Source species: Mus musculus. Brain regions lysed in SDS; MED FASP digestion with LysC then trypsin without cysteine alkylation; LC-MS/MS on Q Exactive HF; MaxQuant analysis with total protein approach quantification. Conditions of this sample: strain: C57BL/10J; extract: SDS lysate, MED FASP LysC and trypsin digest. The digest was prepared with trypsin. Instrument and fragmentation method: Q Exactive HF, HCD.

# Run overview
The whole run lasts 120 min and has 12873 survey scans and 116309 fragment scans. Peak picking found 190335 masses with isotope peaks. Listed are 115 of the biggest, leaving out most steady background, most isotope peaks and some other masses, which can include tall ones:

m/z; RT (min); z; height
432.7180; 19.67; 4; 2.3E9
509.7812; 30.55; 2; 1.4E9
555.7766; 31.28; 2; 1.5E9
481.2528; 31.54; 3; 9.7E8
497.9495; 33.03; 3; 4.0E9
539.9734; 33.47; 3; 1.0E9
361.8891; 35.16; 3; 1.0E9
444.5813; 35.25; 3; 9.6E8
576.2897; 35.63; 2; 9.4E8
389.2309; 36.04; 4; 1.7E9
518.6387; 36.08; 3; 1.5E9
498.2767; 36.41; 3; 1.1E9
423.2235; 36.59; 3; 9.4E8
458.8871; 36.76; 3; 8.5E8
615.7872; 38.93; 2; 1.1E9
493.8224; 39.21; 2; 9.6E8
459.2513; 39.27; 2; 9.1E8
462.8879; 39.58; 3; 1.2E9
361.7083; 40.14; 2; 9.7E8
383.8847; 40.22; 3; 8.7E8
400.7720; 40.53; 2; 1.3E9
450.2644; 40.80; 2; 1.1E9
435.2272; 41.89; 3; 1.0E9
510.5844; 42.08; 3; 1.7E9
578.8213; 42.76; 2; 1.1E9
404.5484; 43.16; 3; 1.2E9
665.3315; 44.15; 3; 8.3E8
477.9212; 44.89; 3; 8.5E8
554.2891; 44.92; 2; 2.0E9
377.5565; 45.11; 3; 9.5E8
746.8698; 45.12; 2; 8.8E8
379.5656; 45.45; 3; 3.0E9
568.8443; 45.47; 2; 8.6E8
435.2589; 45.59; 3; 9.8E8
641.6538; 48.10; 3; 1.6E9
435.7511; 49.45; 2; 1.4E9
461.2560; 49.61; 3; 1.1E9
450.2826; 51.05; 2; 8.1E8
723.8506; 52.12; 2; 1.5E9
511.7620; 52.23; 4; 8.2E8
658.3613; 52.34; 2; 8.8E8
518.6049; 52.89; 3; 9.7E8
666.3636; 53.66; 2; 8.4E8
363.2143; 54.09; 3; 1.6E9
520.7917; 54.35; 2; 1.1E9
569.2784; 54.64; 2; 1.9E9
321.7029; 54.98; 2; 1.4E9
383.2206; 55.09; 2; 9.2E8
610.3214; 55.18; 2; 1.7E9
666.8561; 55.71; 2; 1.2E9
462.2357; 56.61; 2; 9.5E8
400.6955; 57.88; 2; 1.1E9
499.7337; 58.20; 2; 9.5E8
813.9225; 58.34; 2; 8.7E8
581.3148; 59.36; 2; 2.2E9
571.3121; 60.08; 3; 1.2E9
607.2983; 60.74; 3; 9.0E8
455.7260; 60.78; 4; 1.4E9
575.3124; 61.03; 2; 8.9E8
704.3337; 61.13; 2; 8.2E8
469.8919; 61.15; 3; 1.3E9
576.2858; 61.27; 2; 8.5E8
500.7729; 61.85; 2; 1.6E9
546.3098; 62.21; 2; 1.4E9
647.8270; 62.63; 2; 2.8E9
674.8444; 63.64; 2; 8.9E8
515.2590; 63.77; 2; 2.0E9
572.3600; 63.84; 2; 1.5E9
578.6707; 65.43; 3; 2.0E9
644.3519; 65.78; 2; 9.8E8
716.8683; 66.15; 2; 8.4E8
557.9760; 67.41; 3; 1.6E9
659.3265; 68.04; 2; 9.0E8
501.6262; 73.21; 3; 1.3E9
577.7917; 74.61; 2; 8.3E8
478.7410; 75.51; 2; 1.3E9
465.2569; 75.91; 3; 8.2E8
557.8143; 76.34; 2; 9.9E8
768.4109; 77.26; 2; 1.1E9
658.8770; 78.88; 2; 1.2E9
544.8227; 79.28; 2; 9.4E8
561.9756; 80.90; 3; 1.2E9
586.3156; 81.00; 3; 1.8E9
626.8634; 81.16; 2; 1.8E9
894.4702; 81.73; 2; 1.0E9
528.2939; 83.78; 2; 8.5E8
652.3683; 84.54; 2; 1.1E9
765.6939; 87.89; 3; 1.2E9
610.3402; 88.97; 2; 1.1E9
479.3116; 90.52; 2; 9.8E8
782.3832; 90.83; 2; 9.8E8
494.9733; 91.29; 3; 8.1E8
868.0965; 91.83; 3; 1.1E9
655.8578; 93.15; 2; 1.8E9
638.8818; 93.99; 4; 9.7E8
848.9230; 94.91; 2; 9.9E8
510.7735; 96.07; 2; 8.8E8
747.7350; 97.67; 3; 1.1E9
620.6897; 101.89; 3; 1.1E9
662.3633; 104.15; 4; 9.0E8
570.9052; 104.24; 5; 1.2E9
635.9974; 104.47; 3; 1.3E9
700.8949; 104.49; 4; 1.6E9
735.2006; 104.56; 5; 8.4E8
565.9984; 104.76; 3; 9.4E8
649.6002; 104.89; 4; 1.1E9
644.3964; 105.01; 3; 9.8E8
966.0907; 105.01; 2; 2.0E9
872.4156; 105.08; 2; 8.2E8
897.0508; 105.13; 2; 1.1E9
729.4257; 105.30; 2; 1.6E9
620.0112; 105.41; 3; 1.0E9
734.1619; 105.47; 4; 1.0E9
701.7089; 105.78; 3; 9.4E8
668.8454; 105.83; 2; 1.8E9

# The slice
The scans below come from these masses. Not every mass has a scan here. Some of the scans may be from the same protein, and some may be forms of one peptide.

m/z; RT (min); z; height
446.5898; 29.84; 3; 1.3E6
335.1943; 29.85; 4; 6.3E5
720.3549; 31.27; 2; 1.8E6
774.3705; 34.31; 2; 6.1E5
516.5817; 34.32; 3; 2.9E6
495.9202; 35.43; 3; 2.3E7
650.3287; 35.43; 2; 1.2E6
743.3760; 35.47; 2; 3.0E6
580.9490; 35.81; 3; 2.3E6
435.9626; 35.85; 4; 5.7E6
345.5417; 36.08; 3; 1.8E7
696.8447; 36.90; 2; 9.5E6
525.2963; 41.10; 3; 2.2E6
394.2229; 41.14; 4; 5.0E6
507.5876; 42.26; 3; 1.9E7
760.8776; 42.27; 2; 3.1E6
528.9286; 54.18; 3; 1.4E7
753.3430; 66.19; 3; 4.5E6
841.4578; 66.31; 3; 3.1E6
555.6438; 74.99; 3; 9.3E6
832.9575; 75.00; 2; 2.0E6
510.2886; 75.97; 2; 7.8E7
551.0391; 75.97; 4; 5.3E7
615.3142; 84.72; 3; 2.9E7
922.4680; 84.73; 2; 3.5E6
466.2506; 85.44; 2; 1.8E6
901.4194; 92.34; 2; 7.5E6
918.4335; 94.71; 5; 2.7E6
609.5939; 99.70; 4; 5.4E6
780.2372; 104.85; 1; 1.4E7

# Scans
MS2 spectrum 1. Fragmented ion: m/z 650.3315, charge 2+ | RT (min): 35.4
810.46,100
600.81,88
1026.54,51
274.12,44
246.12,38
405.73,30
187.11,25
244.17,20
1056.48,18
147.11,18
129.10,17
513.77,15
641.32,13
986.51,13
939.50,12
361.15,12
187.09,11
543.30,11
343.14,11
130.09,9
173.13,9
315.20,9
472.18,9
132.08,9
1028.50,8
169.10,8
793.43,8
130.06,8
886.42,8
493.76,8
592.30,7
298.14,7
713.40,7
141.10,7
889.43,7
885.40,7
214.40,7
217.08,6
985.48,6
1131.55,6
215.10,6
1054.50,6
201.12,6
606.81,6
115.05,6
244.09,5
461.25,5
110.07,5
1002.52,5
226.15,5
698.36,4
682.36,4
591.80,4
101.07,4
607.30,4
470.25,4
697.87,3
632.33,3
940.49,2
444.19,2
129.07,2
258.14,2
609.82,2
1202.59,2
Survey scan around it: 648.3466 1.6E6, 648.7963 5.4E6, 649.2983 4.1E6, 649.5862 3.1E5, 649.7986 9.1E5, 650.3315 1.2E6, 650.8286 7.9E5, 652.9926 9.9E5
Best candidate: SWSEPGGRQAPK
Reliability: good
Peaks accounted for: y8 = 810.46; y10 = 1026.54; b2 = 274.12; a2 = 246.12; y8^2+ = 405.73; y2 = 244.17; b10 = 1056.48; y1 = 147.11; y1-H2O = 129.10; y10^2+ = 513.77; parent-H2O^2+ = 641.32; y9 = 939.50; b3 = 361.15; b3-H2O = 343.14; y1-NH3 = 130.09; y3 = 315.20; b4-H2O = 472.18; a10 = 1028.50; internal AP = 169.10; y8-NH3 = 793.43; y7 = 713.40; internal AP-CO = 141.10; internal SE = 217.08; y11^2+ = 606.81; internal GG = 115.05; y9-H2O^2+ = 461.25; y2-H2O = 226.15; immonium Q = 101.07; y9^2+ = 470.25

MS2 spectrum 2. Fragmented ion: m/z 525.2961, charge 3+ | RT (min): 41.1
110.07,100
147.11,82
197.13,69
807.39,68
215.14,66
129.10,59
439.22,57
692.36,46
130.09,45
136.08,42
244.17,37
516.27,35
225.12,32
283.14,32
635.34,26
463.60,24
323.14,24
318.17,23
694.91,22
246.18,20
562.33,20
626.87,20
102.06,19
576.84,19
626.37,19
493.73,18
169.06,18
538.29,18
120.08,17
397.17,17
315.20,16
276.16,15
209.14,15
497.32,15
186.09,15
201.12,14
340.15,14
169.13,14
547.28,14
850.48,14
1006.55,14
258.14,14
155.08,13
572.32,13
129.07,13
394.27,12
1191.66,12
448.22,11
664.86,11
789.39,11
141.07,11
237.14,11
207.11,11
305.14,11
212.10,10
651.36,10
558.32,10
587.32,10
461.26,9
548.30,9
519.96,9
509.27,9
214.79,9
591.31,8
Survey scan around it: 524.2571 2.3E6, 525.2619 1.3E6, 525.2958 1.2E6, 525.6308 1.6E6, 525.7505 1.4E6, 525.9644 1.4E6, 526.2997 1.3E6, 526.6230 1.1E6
Best candidate: GQHVWQRLSVHVK
Reliability: firm
Peaks accounted for: immonium H = 110.07; y1 = 147.11; y1-H2O = 129.10; y1-NH3 = 130.09; y11^3+ = 463.60; y11^2+ = 694.91; y2 = 246.18; y10^2+ M+1 = 626.87; y9^2+ = 576.84; y10^2+ = 626.37; b2-NH3 = 169.06; b2 = 186.09; b10 = 1191.66; b11^2+ = 664.86; b3-H2O = 305.14; b10-H2O^2+ = 587.32

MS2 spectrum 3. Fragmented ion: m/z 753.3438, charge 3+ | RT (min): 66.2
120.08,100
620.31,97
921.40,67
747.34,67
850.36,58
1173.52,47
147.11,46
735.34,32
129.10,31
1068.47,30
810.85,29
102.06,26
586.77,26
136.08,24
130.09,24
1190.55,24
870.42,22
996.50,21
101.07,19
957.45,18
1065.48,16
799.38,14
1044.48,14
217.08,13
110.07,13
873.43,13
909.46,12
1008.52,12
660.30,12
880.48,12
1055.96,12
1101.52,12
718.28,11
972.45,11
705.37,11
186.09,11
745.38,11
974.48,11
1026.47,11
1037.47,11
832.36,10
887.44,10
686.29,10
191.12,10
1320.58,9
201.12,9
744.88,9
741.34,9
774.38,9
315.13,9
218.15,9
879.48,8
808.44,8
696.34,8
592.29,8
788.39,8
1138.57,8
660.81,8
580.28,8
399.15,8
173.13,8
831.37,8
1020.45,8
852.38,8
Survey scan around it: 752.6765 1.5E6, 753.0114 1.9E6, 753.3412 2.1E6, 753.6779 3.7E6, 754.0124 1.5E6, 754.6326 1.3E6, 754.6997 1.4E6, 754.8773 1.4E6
Best candidate: QGETMRIASSEFADDPCSSVK
Reliability: firm
Peaks accounted for: immonium F = 120.08; y6 = 620.31; y9 = 921.40; parent-H2O^3+ = 747.34; y8 = 850.36; b11-NH3 = 1173.52; y1 = 147.11; y7 = 735.34; y1-H2O = 129.10; y10 = 1068.47; b15-H2O^2+ = 810.85; immonium E = 102.06; b11-H2O^2+ = 586.77; y1-NH3 = 130.09; b11 = 1190.55; b8-NH3 = 870.42; a1 = 101.07; b9-NH3 = 957.45; y20^2+ = 1065.48; b7-NH3 = 799.38; b10-NH3 = 1044.48; internal SE = 217.08; b12-H2O^2+ = 660.30; y18^2+ = 972.45; b2 = 186.09; b9 = 974.48; y8-H2O = 832.36; b8 = 887.44; y13^2+ = 686.29; b12-NH3 = 1320.58; b3 = 315.13; b4-NH3 = 399.15

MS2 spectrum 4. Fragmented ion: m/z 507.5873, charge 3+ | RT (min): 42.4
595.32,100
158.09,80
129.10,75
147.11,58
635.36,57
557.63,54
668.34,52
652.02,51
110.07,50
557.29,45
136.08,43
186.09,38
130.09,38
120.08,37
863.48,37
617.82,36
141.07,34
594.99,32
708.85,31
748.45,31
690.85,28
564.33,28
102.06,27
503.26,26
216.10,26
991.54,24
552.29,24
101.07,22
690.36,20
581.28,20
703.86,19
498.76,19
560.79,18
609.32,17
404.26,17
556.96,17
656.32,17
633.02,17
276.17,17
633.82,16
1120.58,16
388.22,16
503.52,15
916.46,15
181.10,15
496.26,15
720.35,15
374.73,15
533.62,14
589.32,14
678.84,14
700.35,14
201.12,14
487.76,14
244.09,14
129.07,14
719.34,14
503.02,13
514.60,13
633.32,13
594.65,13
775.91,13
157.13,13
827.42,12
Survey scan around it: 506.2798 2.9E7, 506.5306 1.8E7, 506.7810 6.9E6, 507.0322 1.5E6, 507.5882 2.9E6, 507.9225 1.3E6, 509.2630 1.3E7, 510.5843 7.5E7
Best candidate: NATNEQDLANRFK
Reliability: firm
Peaks accounted for: a2 = 158.09; y1-H2O = 129.10; y1 = 147.11; y5 = 635.36; y11^2+ = 668.34; b2 = 186.09; y1-NH3 = 130.09; immonium F = 120.08; y7 = 863.48; y10^2+ = 617.82; y6 = 748.45; y4 = 564.33; immonium E = 102.06; y8 = 991.54; immonium Q = 101.07; y12^2+ = 703.86; y9^2+ = 560.79; y9 = 1120.58; y6^2+ = 374.73

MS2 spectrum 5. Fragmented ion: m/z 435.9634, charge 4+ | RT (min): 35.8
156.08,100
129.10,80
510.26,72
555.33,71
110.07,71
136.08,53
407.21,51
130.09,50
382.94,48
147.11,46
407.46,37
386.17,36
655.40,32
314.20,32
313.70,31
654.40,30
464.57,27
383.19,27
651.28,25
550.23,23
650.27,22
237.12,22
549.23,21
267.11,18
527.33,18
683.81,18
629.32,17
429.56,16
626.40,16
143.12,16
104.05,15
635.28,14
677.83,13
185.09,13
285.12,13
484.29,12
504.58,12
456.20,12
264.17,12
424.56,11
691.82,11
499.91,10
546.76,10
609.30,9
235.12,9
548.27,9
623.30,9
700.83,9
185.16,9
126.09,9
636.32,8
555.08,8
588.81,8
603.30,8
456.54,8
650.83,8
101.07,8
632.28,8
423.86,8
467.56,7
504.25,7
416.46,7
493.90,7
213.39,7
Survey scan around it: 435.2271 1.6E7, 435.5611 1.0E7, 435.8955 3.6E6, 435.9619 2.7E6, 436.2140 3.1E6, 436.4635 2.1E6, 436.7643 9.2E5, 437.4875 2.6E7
Best candidate: DPHCRDEMAAARGALK
Reliability: good
Peaks accounted for: y1-H2O = 129.10; y14^3+ = 510.26; immonium H = 110.07; y15^4+ = 407.21; y1-NH3 = 130.09; y14^4+ = 382.94; y1 = 147.11; y15^4+ M+1 = 407.46; y3-NH3 = 314.20; y13^3+ = 464.57; y14^4+ M+1 = 383.19; y5-NH3 = 527.33; immonium M = 104.05; a2 = 185.09; b7^3+ = 285.12; y5-NH3^2+ = 264.17; y12-NH3^2+ = 636.32

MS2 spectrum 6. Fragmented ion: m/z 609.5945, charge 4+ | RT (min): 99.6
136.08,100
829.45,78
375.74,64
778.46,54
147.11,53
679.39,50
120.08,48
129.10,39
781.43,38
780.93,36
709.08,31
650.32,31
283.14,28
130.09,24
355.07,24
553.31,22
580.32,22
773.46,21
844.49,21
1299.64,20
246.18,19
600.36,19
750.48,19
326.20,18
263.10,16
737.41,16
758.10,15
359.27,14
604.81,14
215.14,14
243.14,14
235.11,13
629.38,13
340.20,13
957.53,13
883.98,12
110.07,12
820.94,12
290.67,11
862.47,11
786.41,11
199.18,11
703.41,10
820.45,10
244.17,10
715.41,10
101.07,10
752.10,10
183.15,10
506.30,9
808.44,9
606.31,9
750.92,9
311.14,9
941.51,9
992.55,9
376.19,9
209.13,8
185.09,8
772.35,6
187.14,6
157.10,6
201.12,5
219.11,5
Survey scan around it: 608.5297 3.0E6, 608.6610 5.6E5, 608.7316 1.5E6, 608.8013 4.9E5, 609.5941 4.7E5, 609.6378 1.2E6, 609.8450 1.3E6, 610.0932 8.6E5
Best candidate: YFLRVVPSDTLQARAMLDIVK
Reliability: firm
Peaks accounted for: immonium Y = 136.08; y15^2+ = 829.45; b6 = 778.46; y1 = 147.11; b5 = 679.39; immonium F = 120.08; y1-H2O = 129.10; y14^2+ M+1 = 781.43; y14^2+ = 780.93; y19^3+ = 709.08; a2 = 283.14; y1-NH3 = 130.09; y15^3+ = 553.31; b4 = 580.32; y2 = 246.18; y13^2+ = 737.41; y20^3+ = 758.10; y3 = 359.27; internal TL = 215.14; y11^2+ = 629.38; b5^2+ = 340.20; y15-NH3^2+ = 820.94; b4^2+ = 290.67; y15-H2O^2+ = 820.45; immonium Q = 101.07; b2 = 311.14; internal PS = 185.09; internal TL-CO = 187.14; internal PS-CO = 157.10

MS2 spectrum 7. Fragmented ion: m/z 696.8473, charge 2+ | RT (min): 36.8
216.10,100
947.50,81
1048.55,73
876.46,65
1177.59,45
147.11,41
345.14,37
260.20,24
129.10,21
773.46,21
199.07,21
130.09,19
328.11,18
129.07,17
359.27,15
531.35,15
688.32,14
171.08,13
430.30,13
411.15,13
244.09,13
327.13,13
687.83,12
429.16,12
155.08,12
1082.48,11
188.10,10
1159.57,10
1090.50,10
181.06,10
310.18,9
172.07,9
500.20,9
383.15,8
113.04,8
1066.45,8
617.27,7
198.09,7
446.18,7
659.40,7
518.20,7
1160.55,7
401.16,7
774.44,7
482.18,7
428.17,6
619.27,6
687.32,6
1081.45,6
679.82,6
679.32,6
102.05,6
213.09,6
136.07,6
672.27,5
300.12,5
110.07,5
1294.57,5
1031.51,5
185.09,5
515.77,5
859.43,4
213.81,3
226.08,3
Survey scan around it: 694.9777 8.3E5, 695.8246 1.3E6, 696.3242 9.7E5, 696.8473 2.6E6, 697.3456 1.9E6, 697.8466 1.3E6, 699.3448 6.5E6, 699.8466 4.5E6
Best candidate: TNETACNQTAVIK
Reliability: firm
Peaks accounted for: b2 = 216.10; y9 = 947.50; y10 = 1048.55; y8 = 876.46; y11 = 1177.59; y1 = 147.11; b3 = 345.14; y2 = 260.20; y1-H2O = 129.10; y7 = 773.46; b2-NH3 = 199.07; y1-NH3 = 130.09; b3-NH3 = 328.11; y3 = 359.27; y5 = 531.35; parent-NH3^2+ = 688.32; y4 = 430.30; internal NE = 244.09; b3-H2O = 327.13; b4-NH3 = 429.16; a2 = 188.10; y11-H2O = 1159.57; b5-NH3 = 500.20; b2-H2O = 198.09; b4 = 446.18; y11-NH3 = 1160.55; b4-H2O = 428.17; immonium E = 102.05; y10-H2O^2+ = 515.77; y8-NH3 = 859.43; internal NE-H2O = 226.08

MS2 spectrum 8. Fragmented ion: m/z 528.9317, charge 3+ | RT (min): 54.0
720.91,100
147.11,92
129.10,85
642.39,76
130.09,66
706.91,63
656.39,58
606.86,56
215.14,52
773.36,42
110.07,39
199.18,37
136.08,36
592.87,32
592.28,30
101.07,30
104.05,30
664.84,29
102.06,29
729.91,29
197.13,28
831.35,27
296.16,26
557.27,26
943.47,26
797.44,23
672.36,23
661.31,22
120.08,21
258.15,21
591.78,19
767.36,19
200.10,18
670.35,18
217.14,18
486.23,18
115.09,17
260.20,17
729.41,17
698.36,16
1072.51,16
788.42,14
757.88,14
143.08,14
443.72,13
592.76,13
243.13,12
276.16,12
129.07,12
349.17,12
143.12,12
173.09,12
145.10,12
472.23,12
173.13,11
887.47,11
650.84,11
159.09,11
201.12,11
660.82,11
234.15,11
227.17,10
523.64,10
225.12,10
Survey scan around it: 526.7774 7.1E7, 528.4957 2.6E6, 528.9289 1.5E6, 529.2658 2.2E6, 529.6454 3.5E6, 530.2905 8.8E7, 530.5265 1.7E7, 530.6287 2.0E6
Best candidate: ELAAQEGLCIAHSDK
Reliability: good
Peaks accounted for: y1 = 147.11; y1-H2O = 129.10; y1-NH3 = 130.09; a2 = 215.14; y7 = 773.36; immonium H = 110.07; y11-NH3^2+ = 592.28; immonium Q = 101.07; a1 = 102.06; b3-H2O = 296.16; y5 = 557.27; y9 = 943.47; y11-H2O^2+ = 591.78; y6 = 670.35; y4 = 486.23; y10 = 1072.51; y8^2+ = 443.72; b2 = 243.13; y3 = 349.17; y9^2+ = 472.23; b2-H2O = 225.12

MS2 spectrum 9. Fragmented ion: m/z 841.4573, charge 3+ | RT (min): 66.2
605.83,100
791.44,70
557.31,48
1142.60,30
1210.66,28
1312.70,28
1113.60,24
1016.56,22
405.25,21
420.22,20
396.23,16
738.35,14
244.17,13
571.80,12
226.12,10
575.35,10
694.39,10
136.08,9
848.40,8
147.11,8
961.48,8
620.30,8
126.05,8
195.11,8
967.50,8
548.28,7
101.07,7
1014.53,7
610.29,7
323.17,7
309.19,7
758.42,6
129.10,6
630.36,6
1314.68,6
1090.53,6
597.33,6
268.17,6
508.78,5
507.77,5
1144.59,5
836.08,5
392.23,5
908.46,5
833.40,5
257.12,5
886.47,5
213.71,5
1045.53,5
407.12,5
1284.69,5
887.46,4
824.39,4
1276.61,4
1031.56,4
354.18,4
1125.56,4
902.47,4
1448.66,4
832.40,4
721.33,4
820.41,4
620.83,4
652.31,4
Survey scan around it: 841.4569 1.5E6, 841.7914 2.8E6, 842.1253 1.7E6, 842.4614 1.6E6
Best candidate: GLPPPLPQQQQQPPPQPPPQQPK
Reliability: good
Peaks accounted for: y11^2+ = 605.83; y7 = 791.44; y10^2+ = 557.31; y11 = 1210.66; b12 = 1312.70; y10 = 1113.60; y9 = 1016.56; internal LPPP = 405.25; internal QPPP = 420.22; y7^2+ = 396.23; internal PQQQQQ = 738.35; y2 = 244.17; internal PQ = 226.12; b6 = 575.35; y6 = 694.39; y1 = 147.11; internal PP = 195.11; internal PPPQQ = 548.28; immonium Q = 101.07; internal PQQQQ = 610.29; internal QPP = 323.17; y1-H2O = 129.10; internal PPPLPQ = 630.36; y5 = 597.33; b3 = 268.17; y9^2+ = 508.78; internal QQ = 257.12; internal PQQ = 354.18; y8-NH3 = 902.47

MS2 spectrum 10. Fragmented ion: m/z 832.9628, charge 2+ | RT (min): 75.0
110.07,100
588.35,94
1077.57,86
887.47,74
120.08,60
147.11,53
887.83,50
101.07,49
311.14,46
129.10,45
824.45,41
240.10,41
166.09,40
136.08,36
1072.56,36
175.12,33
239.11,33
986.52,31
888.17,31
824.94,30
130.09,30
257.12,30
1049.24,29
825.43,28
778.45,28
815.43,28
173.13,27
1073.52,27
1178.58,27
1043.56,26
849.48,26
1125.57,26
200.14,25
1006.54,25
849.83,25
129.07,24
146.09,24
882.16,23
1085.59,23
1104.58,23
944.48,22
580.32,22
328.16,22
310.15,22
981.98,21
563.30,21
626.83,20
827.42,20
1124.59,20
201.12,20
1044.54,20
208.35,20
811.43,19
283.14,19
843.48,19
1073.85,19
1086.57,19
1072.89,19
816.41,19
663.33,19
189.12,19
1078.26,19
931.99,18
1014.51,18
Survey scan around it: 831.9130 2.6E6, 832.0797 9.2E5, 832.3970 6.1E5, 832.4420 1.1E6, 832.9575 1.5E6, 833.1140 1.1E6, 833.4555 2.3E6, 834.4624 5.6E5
Compared with scan 6, this peptide measures about 770.44 Da lighter. Shared peaks include scan 6's b2, b4 and b6.
Best candidate: YFLRVVPSDTLQAR
Reliability: good
Peaks accounted for: y5 = 588.35; b9 = 1077.57; y8 = 887.47; immonium F = 120.08; immonium Q = 101.07; b2 = 311.14; parent-NH3^2+ = 824.45; immonium Y = 136.08; y1 = 175.12; y9 = 986.52; b6 = 778.45; y10 = 1085.59; b4 = 580.32; b4-NH3 = 563.30; a2 = 283.14

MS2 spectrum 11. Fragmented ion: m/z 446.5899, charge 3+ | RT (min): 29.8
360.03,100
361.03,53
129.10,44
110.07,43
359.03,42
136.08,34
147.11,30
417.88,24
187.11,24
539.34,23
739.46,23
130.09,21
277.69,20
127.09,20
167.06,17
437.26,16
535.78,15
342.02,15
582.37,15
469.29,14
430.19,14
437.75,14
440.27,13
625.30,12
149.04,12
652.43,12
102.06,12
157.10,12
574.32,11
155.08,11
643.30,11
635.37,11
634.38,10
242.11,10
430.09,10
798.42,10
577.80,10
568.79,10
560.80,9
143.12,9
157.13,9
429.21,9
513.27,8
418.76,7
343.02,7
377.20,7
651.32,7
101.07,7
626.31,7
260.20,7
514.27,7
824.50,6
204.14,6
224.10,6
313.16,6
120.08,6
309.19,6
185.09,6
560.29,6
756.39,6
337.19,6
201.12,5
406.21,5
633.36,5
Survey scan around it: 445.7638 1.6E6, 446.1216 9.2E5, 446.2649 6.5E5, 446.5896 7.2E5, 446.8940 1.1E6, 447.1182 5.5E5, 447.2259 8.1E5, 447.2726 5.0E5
Best candidate: AIRQIIEHTEK
Reliability: firm
Peaks accounted for: y1-H2O = 129.10; immonium H = 110.07; y1 = 147.11; y1-NH3 = 130.09; b5 = 582.37; b4 = 469.29; y5-H2O = 625.30; immonium E = 102.06; y5 = 643.30; a2 = 157.13; y3 = 377.20; immonium Q = 101.07; y4 = 514.27; b7 = 824.50; y6 = 756.39

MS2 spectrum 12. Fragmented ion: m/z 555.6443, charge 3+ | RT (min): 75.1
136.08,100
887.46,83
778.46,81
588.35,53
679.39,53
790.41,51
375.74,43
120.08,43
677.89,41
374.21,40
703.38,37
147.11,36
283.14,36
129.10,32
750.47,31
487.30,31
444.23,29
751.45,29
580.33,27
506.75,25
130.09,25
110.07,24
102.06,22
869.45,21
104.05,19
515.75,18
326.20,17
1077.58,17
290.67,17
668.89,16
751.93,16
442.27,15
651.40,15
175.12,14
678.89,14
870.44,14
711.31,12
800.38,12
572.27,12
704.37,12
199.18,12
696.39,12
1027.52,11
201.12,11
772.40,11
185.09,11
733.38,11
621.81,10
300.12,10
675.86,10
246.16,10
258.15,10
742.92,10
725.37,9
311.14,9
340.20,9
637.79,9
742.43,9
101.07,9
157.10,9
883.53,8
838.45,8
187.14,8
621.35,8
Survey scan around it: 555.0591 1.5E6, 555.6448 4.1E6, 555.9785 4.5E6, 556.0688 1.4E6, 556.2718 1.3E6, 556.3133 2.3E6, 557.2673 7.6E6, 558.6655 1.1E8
Same neutral mass as scan 10, in a different charge state and at about the same time. The peaks in common include that scan's b2, b4, b6, b9, y1, y5 and y8.
Best candidate: YFLRVVPSDTLQAR
Reliability: firm
Peaks accounted for: immonium Y = 136.08; y8 = 887.46; b6 = 778.46; y5 = 588.35; b5 = 679.39; y7 = 790.41; immonium F = 120.08; y12^2+ = 677.89; y3 = 374.21; y6 = 703.38; a2 = 283.14; a6 = 750.47; y4 = 487.30; y8^2+ = 444.23; b4 = 580.33; y8-H2O = 869.45; b9 = 1077.58; b4^2+ = 290.67; y12-H2O^2+ = 668.89; y1 = 175.12; y8-NH3 = 870.44; internal PS = 185.09; internal PSD = 300.12; y2 = 246.16; y13-NH3^2+ = 742.92; b2 = 311.14; b5^2+ = 340.20; y13-H2O^2+ = 742.43; immonium Q = 101.07; internal PS-CO = 157.10; y11^2+ = 621.35

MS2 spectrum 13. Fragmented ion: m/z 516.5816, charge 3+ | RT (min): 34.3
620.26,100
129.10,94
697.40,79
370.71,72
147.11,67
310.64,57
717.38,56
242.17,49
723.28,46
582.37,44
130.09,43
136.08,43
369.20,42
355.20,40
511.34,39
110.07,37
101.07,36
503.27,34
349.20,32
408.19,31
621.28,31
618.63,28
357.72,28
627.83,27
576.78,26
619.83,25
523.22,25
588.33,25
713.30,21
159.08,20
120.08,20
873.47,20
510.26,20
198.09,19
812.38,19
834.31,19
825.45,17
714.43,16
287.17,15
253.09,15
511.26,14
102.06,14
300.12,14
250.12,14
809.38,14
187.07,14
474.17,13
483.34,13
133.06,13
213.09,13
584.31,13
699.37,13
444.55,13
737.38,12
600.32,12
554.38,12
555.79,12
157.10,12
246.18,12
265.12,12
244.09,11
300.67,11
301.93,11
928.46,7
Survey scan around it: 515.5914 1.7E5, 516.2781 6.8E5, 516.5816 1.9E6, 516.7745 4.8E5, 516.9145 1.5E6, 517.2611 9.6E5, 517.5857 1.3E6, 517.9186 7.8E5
Best candidate: LARAVADQCPDSACK
Reliability: firm
Peaks accounted for: y6 = 620.26; y1-H2O = 129.10; b7 = 697.40; y1 = 147.11; y6^2+ = 310.64; y7 = 723.28; b6 = 582.37; y1-NH3 = 130.09; b5 = 511.34; immonium Q = 101.07; b7^2+ = 349.20; y4 = 408.19; y5 = 523.22; y8-NH3 = 834.31; b8 = 825.45; internal PDS = 300.12; y2 = 250.12; a5 = 483.34; a6 = 554.38; b9 = 928.46

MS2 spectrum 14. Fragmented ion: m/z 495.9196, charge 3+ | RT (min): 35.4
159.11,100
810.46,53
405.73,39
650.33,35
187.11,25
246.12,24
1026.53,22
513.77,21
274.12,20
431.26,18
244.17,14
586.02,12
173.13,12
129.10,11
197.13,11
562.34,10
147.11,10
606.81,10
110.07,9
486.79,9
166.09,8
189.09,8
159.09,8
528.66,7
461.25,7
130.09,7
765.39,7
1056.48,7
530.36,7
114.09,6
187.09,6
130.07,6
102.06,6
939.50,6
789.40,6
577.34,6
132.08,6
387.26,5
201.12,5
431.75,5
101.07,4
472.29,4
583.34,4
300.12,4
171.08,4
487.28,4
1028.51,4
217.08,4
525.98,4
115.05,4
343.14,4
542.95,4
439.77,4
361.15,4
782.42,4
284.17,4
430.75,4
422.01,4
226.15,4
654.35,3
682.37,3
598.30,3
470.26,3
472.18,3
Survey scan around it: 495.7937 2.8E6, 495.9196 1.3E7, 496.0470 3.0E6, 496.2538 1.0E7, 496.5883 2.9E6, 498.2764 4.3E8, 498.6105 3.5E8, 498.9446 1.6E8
Compared with scan 1, this peptide measures about 186.09 Da heavier. The two peak together, so the shorter may have broken off the longer in the ion source. Recurring here: that scan's y2, y8, y8^2+, y9, y9^2+, y10, y10^2+ and y11^2+.
Best candidate: SVSWSEPGGRQAPK
Reliability: firm
Peaks accounted for: a2 = 159.11; y8 = 810.46; y8^2+ = 405.73; y12^2+ = 650.33; b2 = 187.11; internal SW-CO = 246.12; y10 = 1026.53; y10^2+ = 513.77; internal SW = 274.12; y2 = 244.17; y1-H2O = 129.10; y1 = 147.11; y11^2+ = 606.81; internal SE-CO = 189.09; immonium W = 159.09; y9-H2O^2+ = 461.25; y1-NH3 = 130.09; immonium E = 102.06; y9 = 939.50; immonium Q = 101.07; internal SE = 217.08; internal GG = 115.05; internal SWS-H2O = 343.14; internal SWS = 361.15; y2-H2O = 226.15; y11-NH3^2+ = 598.30; y9^2+ = 470.26

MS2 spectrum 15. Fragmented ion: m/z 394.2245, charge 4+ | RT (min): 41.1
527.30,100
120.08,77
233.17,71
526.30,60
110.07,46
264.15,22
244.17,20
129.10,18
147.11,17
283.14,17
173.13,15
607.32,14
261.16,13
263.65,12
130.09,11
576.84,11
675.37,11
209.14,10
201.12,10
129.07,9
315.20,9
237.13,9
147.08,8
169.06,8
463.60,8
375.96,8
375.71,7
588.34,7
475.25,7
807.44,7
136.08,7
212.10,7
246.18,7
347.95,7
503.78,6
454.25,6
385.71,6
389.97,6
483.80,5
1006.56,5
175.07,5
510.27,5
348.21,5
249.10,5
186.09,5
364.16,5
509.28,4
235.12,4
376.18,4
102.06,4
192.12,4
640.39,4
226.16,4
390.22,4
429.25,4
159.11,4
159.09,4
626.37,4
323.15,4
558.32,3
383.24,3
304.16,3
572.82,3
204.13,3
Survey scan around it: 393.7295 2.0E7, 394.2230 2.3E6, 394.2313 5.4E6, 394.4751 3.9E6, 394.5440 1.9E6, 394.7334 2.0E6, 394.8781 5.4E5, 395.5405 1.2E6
The same neutral mass as scan 2, in a different charge state and at about the same time. Recurring here: scan 2's b2, y1, y2, y9^2+, y10^2+ and y11^3+.
Best candidate: GQHVWQRLSVHVK
Reliability: firm
Peaks accounted for: immonium H = 110.07; y1-H2O = 129.10; y1 = 147.11; y1-NH3 = 130.09; y9^2+ = 576.84; b2-NH3 = 169.06; y11^3+ = 463.60; y2 = 246.18; y11^4+ = 347.95; parent-NH3^4+ = 389.97; y8^2+ = 483.80; y11^4+ M+1 = 348.21; b2 = 186.09; y3^2+ = 192.12; parent-NH3^4+ M+1 = 390.22; immonium W = 159.09; y10^2+ = 626.37; b3 = 323.15; y3 = 383.24

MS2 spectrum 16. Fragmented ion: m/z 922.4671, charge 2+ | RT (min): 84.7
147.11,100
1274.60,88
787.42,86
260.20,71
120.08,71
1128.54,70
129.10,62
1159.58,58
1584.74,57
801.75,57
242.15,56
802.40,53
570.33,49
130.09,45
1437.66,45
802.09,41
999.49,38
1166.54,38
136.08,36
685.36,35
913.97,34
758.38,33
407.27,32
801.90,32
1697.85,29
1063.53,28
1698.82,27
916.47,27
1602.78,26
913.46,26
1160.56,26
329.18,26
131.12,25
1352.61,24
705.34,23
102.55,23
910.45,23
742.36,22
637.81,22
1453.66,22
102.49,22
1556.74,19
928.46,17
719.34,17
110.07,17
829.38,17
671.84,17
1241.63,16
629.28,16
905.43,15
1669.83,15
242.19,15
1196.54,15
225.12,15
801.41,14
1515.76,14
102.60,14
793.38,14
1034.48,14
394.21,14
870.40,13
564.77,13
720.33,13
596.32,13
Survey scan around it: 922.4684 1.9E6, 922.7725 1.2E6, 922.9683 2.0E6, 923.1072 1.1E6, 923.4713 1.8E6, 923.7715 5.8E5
Best candidate: LQSPEVRSFDDYFLK
Reliability: firm
Peaks accounted for: y1 = 147.11; b11 = 1274.60; y2 = 260.20; immonium F = 120.08; y1-H2O = 129.10; b10 = 1159.58; b13 = 1584.74; b2 = 242.15; y13^2+ M+1 = 802.40; y4 = 570.33; y1-NH3 = 130.09; b12 = 1437.66; immonium Y = 136.08; y5 = 685.36; parent-H2O^2+ M+1 = 913.97; y12^2+ = 758.38; y3 = 407.27; y13^2+ = 801.90; y13 = 1602.78; parent-H2O^2+ = 913.46; b3 = 329.18; b11^2+ = 637.81; a13 = 1556.74; b12^2+ = 719.34; y2-H2O = 242.19; b2-NH3 = 225.12; y12 = 1515.76; y13-NH3^2+ = 793.38; y8 = 1034.48

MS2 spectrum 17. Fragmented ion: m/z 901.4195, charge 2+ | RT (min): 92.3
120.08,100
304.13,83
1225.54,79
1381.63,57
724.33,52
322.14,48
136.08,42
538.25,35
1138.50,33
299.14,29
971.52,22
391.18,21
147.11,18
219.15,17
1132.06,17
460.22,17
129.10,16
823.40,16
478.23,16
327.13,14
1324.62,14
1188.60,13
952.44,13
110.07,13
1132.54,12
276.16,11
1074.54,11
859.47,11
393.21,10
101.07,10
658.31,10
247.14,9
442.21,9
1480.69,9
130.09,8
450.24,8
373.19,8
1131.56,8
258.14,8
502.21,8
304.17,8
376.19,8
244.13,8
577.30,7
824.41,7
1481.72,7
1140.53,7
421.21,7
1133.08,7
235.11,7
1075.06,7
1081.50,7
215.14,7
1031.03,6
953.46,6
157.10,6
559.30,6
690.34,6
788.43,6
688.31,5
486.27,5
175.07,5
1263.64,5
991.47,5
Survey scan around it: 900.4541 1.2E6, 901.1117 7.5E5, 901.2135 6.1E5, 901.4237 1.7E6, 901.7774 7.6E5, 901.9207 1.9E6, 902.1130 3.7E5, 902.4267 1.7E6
Best candidate: SSFVGVSGEEVWFDEK
Reliability: firm
Peaks accounted for: immonium F = 120.08; b3-H2O = 304.13; y10 = 1225.54; y12 = 1381.63; y5 = 724.33; b3 = 322.14; y4 = 538.25; y9 = 1138.50; y3 = 391.18; y1 = 147.11; internal FV-CO = 219.15; b5-H2O = 460.22; y1-H2O = 129.10; y6 = 823.40; b5 = 478.23; y11 = 1324.62; y7 = 952.44; y2 = 276.16; a4 = 393.21; internal FV = 247.14; y13 = 1480.69; y1-NH3 = 130.09; a5 = 450.24; y2-H2O = 258.14; internal FVG = 304.17; internal GVS = 244.13; b6 = 577.30; b4 = 421.21; internal SF = 235.11; y8 = 1081.50; internal VG = 157.10; b6-H2O = 559.30; b2 = 175.07

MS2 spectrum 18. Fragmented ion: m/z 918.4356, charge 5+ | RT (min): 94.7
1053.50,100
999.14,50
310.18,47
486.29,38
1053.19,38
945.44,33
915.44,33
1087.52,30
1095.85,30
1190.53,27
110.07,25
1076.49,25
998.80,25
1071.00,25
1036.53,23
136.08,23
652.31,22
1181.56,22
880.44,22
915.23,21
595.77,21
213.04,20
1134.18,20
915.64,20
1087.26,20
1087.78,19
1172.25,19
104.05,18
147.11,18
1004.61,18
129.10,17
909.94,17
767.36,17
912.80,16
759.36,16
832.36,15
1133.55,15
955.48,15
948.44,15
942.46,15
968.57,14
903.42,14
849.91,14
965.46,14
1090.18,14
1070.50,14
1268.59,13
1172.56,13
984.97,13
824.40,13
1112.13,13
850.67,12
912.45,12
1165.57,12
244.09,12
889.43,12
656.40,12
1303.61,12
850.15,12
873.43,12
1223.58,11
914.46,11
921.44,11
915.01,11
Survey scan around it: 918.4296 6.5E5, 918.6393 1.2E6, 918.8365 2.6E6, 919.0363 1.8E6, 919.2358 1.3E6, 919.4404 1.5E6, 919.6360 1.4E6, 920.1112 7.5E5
Best candidate: GDAPGRYDIMNLQYTEANRYDYVHVGTWHEGVLNIDDYK
Reliability: good
Peaks accounted for: y25^3+ M+1 = 999.14; y2 = 310.18; b9 = 945.44; y27^3+ = 1095.85; b11 = 1190.53; immonium H = 110.07; b10 = 1076.49; y25^3+ = 998.80; y9 = 1036.53; immonium Y = 136.08; b12^2+ = 652.31; y7 = 880.44; b11^2+ = 595.77; immonium M = 104.05; y1 = 147.11; y1-H2O = 129.10; y6 = 767.36; b8 = 832.36; y28^3+ = 1133.55; b17^2+ = 948.44; y10 = 1165.57; b3 = 244.09; b12 = 1303.61; y15^2+ = 873.43

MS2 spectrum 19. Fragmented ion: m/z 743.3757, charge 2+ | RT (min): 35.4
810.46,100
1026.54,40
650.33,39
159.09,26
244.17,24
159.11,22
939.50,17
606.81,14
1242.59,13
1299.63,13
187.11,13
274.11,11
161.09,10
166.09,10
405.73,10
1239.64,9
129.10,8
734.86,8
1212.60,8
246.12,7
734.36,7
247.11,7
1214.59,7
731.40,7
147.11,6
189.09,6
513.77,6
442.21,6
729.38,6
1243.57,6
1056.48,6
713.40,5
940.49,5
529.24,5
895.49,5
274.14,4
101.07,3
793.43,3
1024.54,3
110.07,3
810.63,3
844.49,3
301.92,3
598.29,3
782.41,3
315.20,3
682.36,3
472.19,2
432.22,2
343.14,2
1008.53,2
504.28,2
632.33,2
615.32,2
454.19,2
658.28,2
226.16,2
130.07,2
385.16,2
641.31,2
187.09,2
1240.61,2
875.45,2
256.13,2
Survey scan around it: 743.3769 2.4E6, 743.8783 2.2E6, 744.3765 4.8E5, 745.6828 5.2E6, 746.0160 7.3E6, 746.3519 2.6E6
The same neutral mass as scan 14, in a different charge state and at about the same time. Recurring here: that scan's y2, y8, y8^2+, y9, y10, y10^2+, y11^2+ and y12^2+.
Best candidate: SVSWSEPGGRQAPK
Reliability: firm
Peaks accounted for: y8 = 810.46; y10 = 1026.54; y12^2+ = 650.33; immonium W = 159.09; y2 = 244.17; a2 = 159.11; y9 = 939.50; y11^2+ = 606.81; b12 = 1242.59; y12 = 1299.63; b2 = 187.11; y8^2+ = 405.73; y1-H2O = 129.10; parent-NH3^2+ = 734.86; y11 = 1212.60; parent-H2O^2+ = 734.36; a12 = 1214.59; y1 = 147.11; y10^2+ = 513.77; b4-H2O = 442.21; y7 = 713.40; b5-H2O = 529.24; b3 = 274.14; immonium Q = 101.07; y8-NH3 = 793.43; y11-NH3^2+ = 598.29; y3 = 315.20; y10-H2O = 1008.53; b6-H2O = 658.28; y2-H2O = 226.16; y12-H2O^2+ = 641.31; b3-H2O = 256.13

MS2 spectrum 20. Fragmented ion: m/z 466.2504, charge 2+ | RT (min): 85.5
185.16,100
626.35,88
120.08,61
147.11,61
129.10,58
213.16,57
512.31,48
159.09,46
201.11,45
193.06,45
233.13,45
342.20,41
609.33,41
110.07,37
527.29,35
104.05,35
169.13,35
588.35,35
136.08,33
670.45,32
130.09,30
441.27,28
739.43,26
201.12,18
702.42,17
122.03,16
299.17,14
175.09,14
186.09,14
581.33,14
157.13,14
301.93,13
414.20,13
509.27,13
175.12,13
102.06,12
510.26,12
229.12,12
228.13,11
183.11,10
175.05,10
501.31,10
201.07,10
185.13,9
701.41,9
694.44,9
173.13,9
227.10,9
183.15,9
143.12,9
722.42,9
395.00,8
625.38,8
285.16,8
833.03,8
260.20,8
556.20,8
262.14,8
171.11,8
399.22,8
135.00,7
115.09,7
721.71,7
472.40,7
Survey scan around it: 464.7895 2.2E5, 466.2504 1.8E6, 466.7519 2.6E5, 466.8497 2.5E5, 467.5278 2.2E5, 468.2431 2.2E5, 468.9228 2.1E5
Best candidate: LVEVANLAC
Reliability: firm
Peaks accounted for: a2 = 185.16; b6 = 626.35; b2 = 213.16; b5 = 512.31; y2 = 193.06; b3 = 342.20; b6-NH3 = 609.33; b4 = 441.27; b7 = 739.43; y1 = 122.03; internal ANL = 299.17; internal EVAN = 414.20; immonium E = 102.06; y2-H2O = 175.05; internal VAN = 285.16; internal VEVA = 399.22

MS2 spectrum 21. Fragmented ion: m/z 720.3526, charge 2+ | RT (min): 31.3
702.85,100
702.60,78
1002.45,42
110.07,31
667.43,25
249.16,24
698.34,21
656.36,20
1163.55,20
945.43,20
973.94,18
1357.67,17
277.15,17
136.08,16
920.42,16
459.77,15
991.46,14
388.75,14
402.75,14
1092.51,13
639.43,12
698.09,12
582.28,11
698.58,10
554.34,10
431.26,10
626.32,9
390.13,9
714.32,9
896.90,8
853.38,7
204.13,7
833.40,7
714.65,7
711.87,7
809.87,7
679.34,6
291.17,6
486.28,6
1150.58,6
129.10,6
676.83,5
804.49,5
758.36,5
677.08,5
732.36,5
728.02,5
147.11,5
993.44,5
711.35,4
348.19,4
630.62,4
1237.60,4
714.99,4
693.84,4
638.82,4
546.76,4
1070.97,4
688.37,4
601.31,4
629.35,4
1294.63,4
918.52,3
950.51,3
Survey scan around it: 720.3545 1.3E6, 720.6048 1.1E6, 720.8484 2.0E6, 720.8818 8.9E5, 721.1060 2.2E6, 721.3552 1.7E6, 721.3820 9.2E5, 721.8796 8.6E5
Best candidate: YIAFTMYTTCII
Reliability: fair
Peaks accounted for: a2 = 249.16; y10 = 1163.55; b2 = 277.15; immonium Y = 136.08; b8 = 991.46; b9 = 1092.51; parent-H2O^2+ = 711.35; b3 = 348.19

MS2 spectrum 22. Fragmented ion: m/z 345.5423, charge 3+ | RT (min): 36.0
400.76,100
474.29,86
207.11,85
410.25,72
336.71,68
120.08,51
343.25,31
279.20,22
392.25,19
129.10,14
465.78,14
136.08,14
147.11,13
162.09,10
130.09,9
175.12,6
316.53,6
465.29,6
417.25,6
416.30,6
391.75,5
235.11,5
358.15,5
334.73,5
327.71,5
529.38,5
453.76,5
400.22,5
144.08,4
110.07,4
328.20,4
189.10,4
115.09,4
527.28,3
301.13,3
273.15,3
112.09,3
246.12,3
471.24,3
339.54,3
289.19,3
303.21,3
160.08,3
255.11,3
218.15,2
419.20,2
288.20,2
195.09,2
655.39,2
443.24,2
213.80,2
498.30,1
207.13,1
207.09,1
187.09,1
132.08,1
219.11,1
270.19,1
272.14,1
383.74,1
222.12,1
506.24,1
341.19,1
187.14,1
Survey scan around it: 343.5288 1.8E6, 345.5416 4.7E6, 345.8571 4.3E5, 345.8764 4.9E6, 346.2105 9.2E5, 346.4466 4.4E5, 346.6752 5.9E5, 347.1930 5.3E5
Best candidate: SFDRLLRK
Reliability: firm
Peaks accounted for: y6^2+ = 400.76; y7^2+ = 474.29; a2 = 207.11; immonium F = 120.08; y5^2+ = 343.25; y6-NH3^2+ = 392.25; y1-H2O = 129.10; y7-NH3^2+ = 465.78; y1 = 147.11; y1-NH3 = 130.09; y7^3+ = 316.53; y7-H2O^2+ = 465.29; y3 = 416.30; y6-H2O^2+ = 391.75; b2 = 235.11; y5-NH3^2+ = 334.73; y4 = 529.38; immonium R-NH3 = 112.09; parent-H2O^3+ = 339.54; y2 = 303.21; internal FDR = 419.20; internal RL = 270.19; internal DR = 272.14; b4 = 506.24

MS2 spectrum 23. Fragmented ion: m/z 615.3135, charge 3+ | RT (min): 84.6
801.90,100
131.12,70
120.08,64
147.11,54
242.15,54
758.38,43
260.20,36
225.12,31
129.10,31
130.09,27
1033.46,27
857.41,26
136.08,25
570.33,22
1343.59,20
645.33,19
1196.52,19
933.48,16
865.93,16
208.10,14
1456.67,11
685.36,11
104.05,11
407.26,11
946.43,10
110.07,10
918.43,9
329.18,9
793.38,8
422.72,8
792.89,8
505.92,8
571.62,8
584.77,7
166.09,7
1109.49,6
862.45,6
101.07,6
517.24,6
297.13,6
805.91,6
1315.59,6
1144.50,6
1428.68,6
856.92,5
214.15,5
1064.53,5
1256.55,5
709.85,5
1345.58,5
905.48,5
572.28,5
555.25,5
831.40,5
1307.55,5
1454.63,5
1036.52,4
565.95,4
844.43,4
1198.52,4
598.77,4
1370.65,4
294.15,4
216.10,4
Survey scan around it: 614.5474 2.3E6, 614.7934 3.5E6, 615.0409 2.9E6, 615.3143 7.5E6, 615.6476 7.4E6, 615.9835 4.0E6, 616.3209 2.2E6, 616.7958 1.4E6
The same neutral mass as scan 16, in a different charge state and at about the same time. Recurring here: that scan's b3, y1, y2, y3, y4, y5, y12^2+ and y13^2+.
Best candidate: LQSPEVRSFDDYFLK
Reliability: firm
Peaks accounted for: y13^2+ = 801.90; immonium F = 120.08; y1 = 147.11; b2 = 242.15; y12^2+ = 758.38; y2 = 260.20; b2-NH3 = 225.12; y1-H2O = 129.10; y1-NH3 = 130.09; y14-NH3^2+ = 857.41; immonium Y = 136.08; y4 = 570.33; y10^2+ = 645.33; y14^2+ = 865.93; y5 = 685.36; y3 = 407.26; b3 = 329.18; y13-NH3^2+ = 793.38; y13-H2O^2+ = 792.89; y12^3+ = 505.92; immonium Q = 101.07; y14-H2O^2+ = 856.92; a2 = 214.15; y11^2+ = 709.85; internal QS = 216.10

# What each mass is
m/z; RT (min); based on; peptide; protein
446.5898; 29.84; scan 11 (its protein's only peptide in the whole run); AIRQIIEHTEK; Dgkd (rests on one peptide)
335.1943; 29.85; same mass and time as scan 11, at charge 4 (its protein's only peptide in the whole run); AIRQIIEHTEK; Dgkd (rests on one peptide)
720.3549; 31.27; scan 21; YIAFTMYTTCII (uncertain); Grm1 (or a close relative), if the peptide is right
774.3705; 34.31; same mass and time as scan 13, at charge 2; LARAVADQCPDSACK; Ctnna2
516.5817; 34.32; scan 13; LARAVADQCPDSACK; Ctnna2
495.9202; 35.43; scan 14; SVSWSEPGGRQAPK; Grm1
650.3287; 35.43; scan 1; SWSEPGGRQAPK; Grm1
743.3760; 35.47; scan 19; SVSWSEPGGRQAPK; Grm1
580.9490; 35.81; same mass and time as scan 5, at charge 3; DPHCRDEMAAARGALK; Ctnna2
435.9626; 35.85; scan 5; DPHCRDEMAAARGALK; Ctnna2
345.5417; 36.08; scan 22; SFDRLLRK; Grm1
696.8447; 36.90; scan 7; TNETACNQTAVIK; Grm1
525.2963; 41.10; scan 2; GQHVWQRLSVHVK; Grm1
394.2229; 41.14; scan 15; GQHVWQRLSVHVK; Grm1
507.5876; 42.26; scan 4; NATNEQDLANRFK; Ctnna2
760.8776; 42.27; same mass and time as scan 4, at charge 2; NATNEQDLANRFK; Ctnna2
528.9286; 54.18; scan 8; ELAAQEGLCIAHSDK; Grm1
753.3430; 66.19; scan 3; QGETMRIASSEFADDPCSSVK; Ctnna2
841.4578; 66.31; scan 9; GLPPPLPQQQQQPPPQPPPQQPK; Grm1
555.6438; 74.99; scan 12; YFLRVVPSDTLQAR; Grm1
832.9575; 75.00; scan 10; YFLRVVPSDTLQAR; Grm1
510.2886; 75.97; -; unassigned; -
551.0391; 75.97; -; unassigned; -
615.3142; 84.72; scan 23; LQSPEVRSFDDYFLK; Grm1
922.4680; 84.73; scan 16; LQSPEVRSFDDYFLK; Grm1
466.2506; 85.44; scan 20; LVEVANLAC; Ctnna2 (or a close relative)
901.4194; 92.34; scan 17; SSFVGVSGEEVWFDEK; Grm1
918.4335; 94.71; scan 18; GDAPGRYDIMNLQYTEANRYDYVHVGTWHEGVLNIDDYK; Grm1
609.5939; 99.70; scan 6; YFLRVVPSDTLQARAMLDIVK; Grm1
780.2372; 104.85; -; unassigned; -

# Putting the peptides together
- Scans 1, 2, 6, 7, 8, 9, 10, 12, 14, 15, 16, 17, 18, 19, 22 and 23: 12 peptides of Metabotropic glutamate receptor 1 (Grm1, P97772). These scans cover residues 200-220, 246-260, 269-276, 342-356, 457-511, 892-931 and 1012-1034 of its 1199 residues. Scan 21 may belong here too.
- Scans 3, 4, 5, 13 and 20: 5 peptides of Catenin alpha-2 (Ctnna2, Q61301). These scans cover residues 99-119, 165-177, 199-214, 428-436 and 758-772 of its 953 residues. 1 of the peptides could also come from a close relative.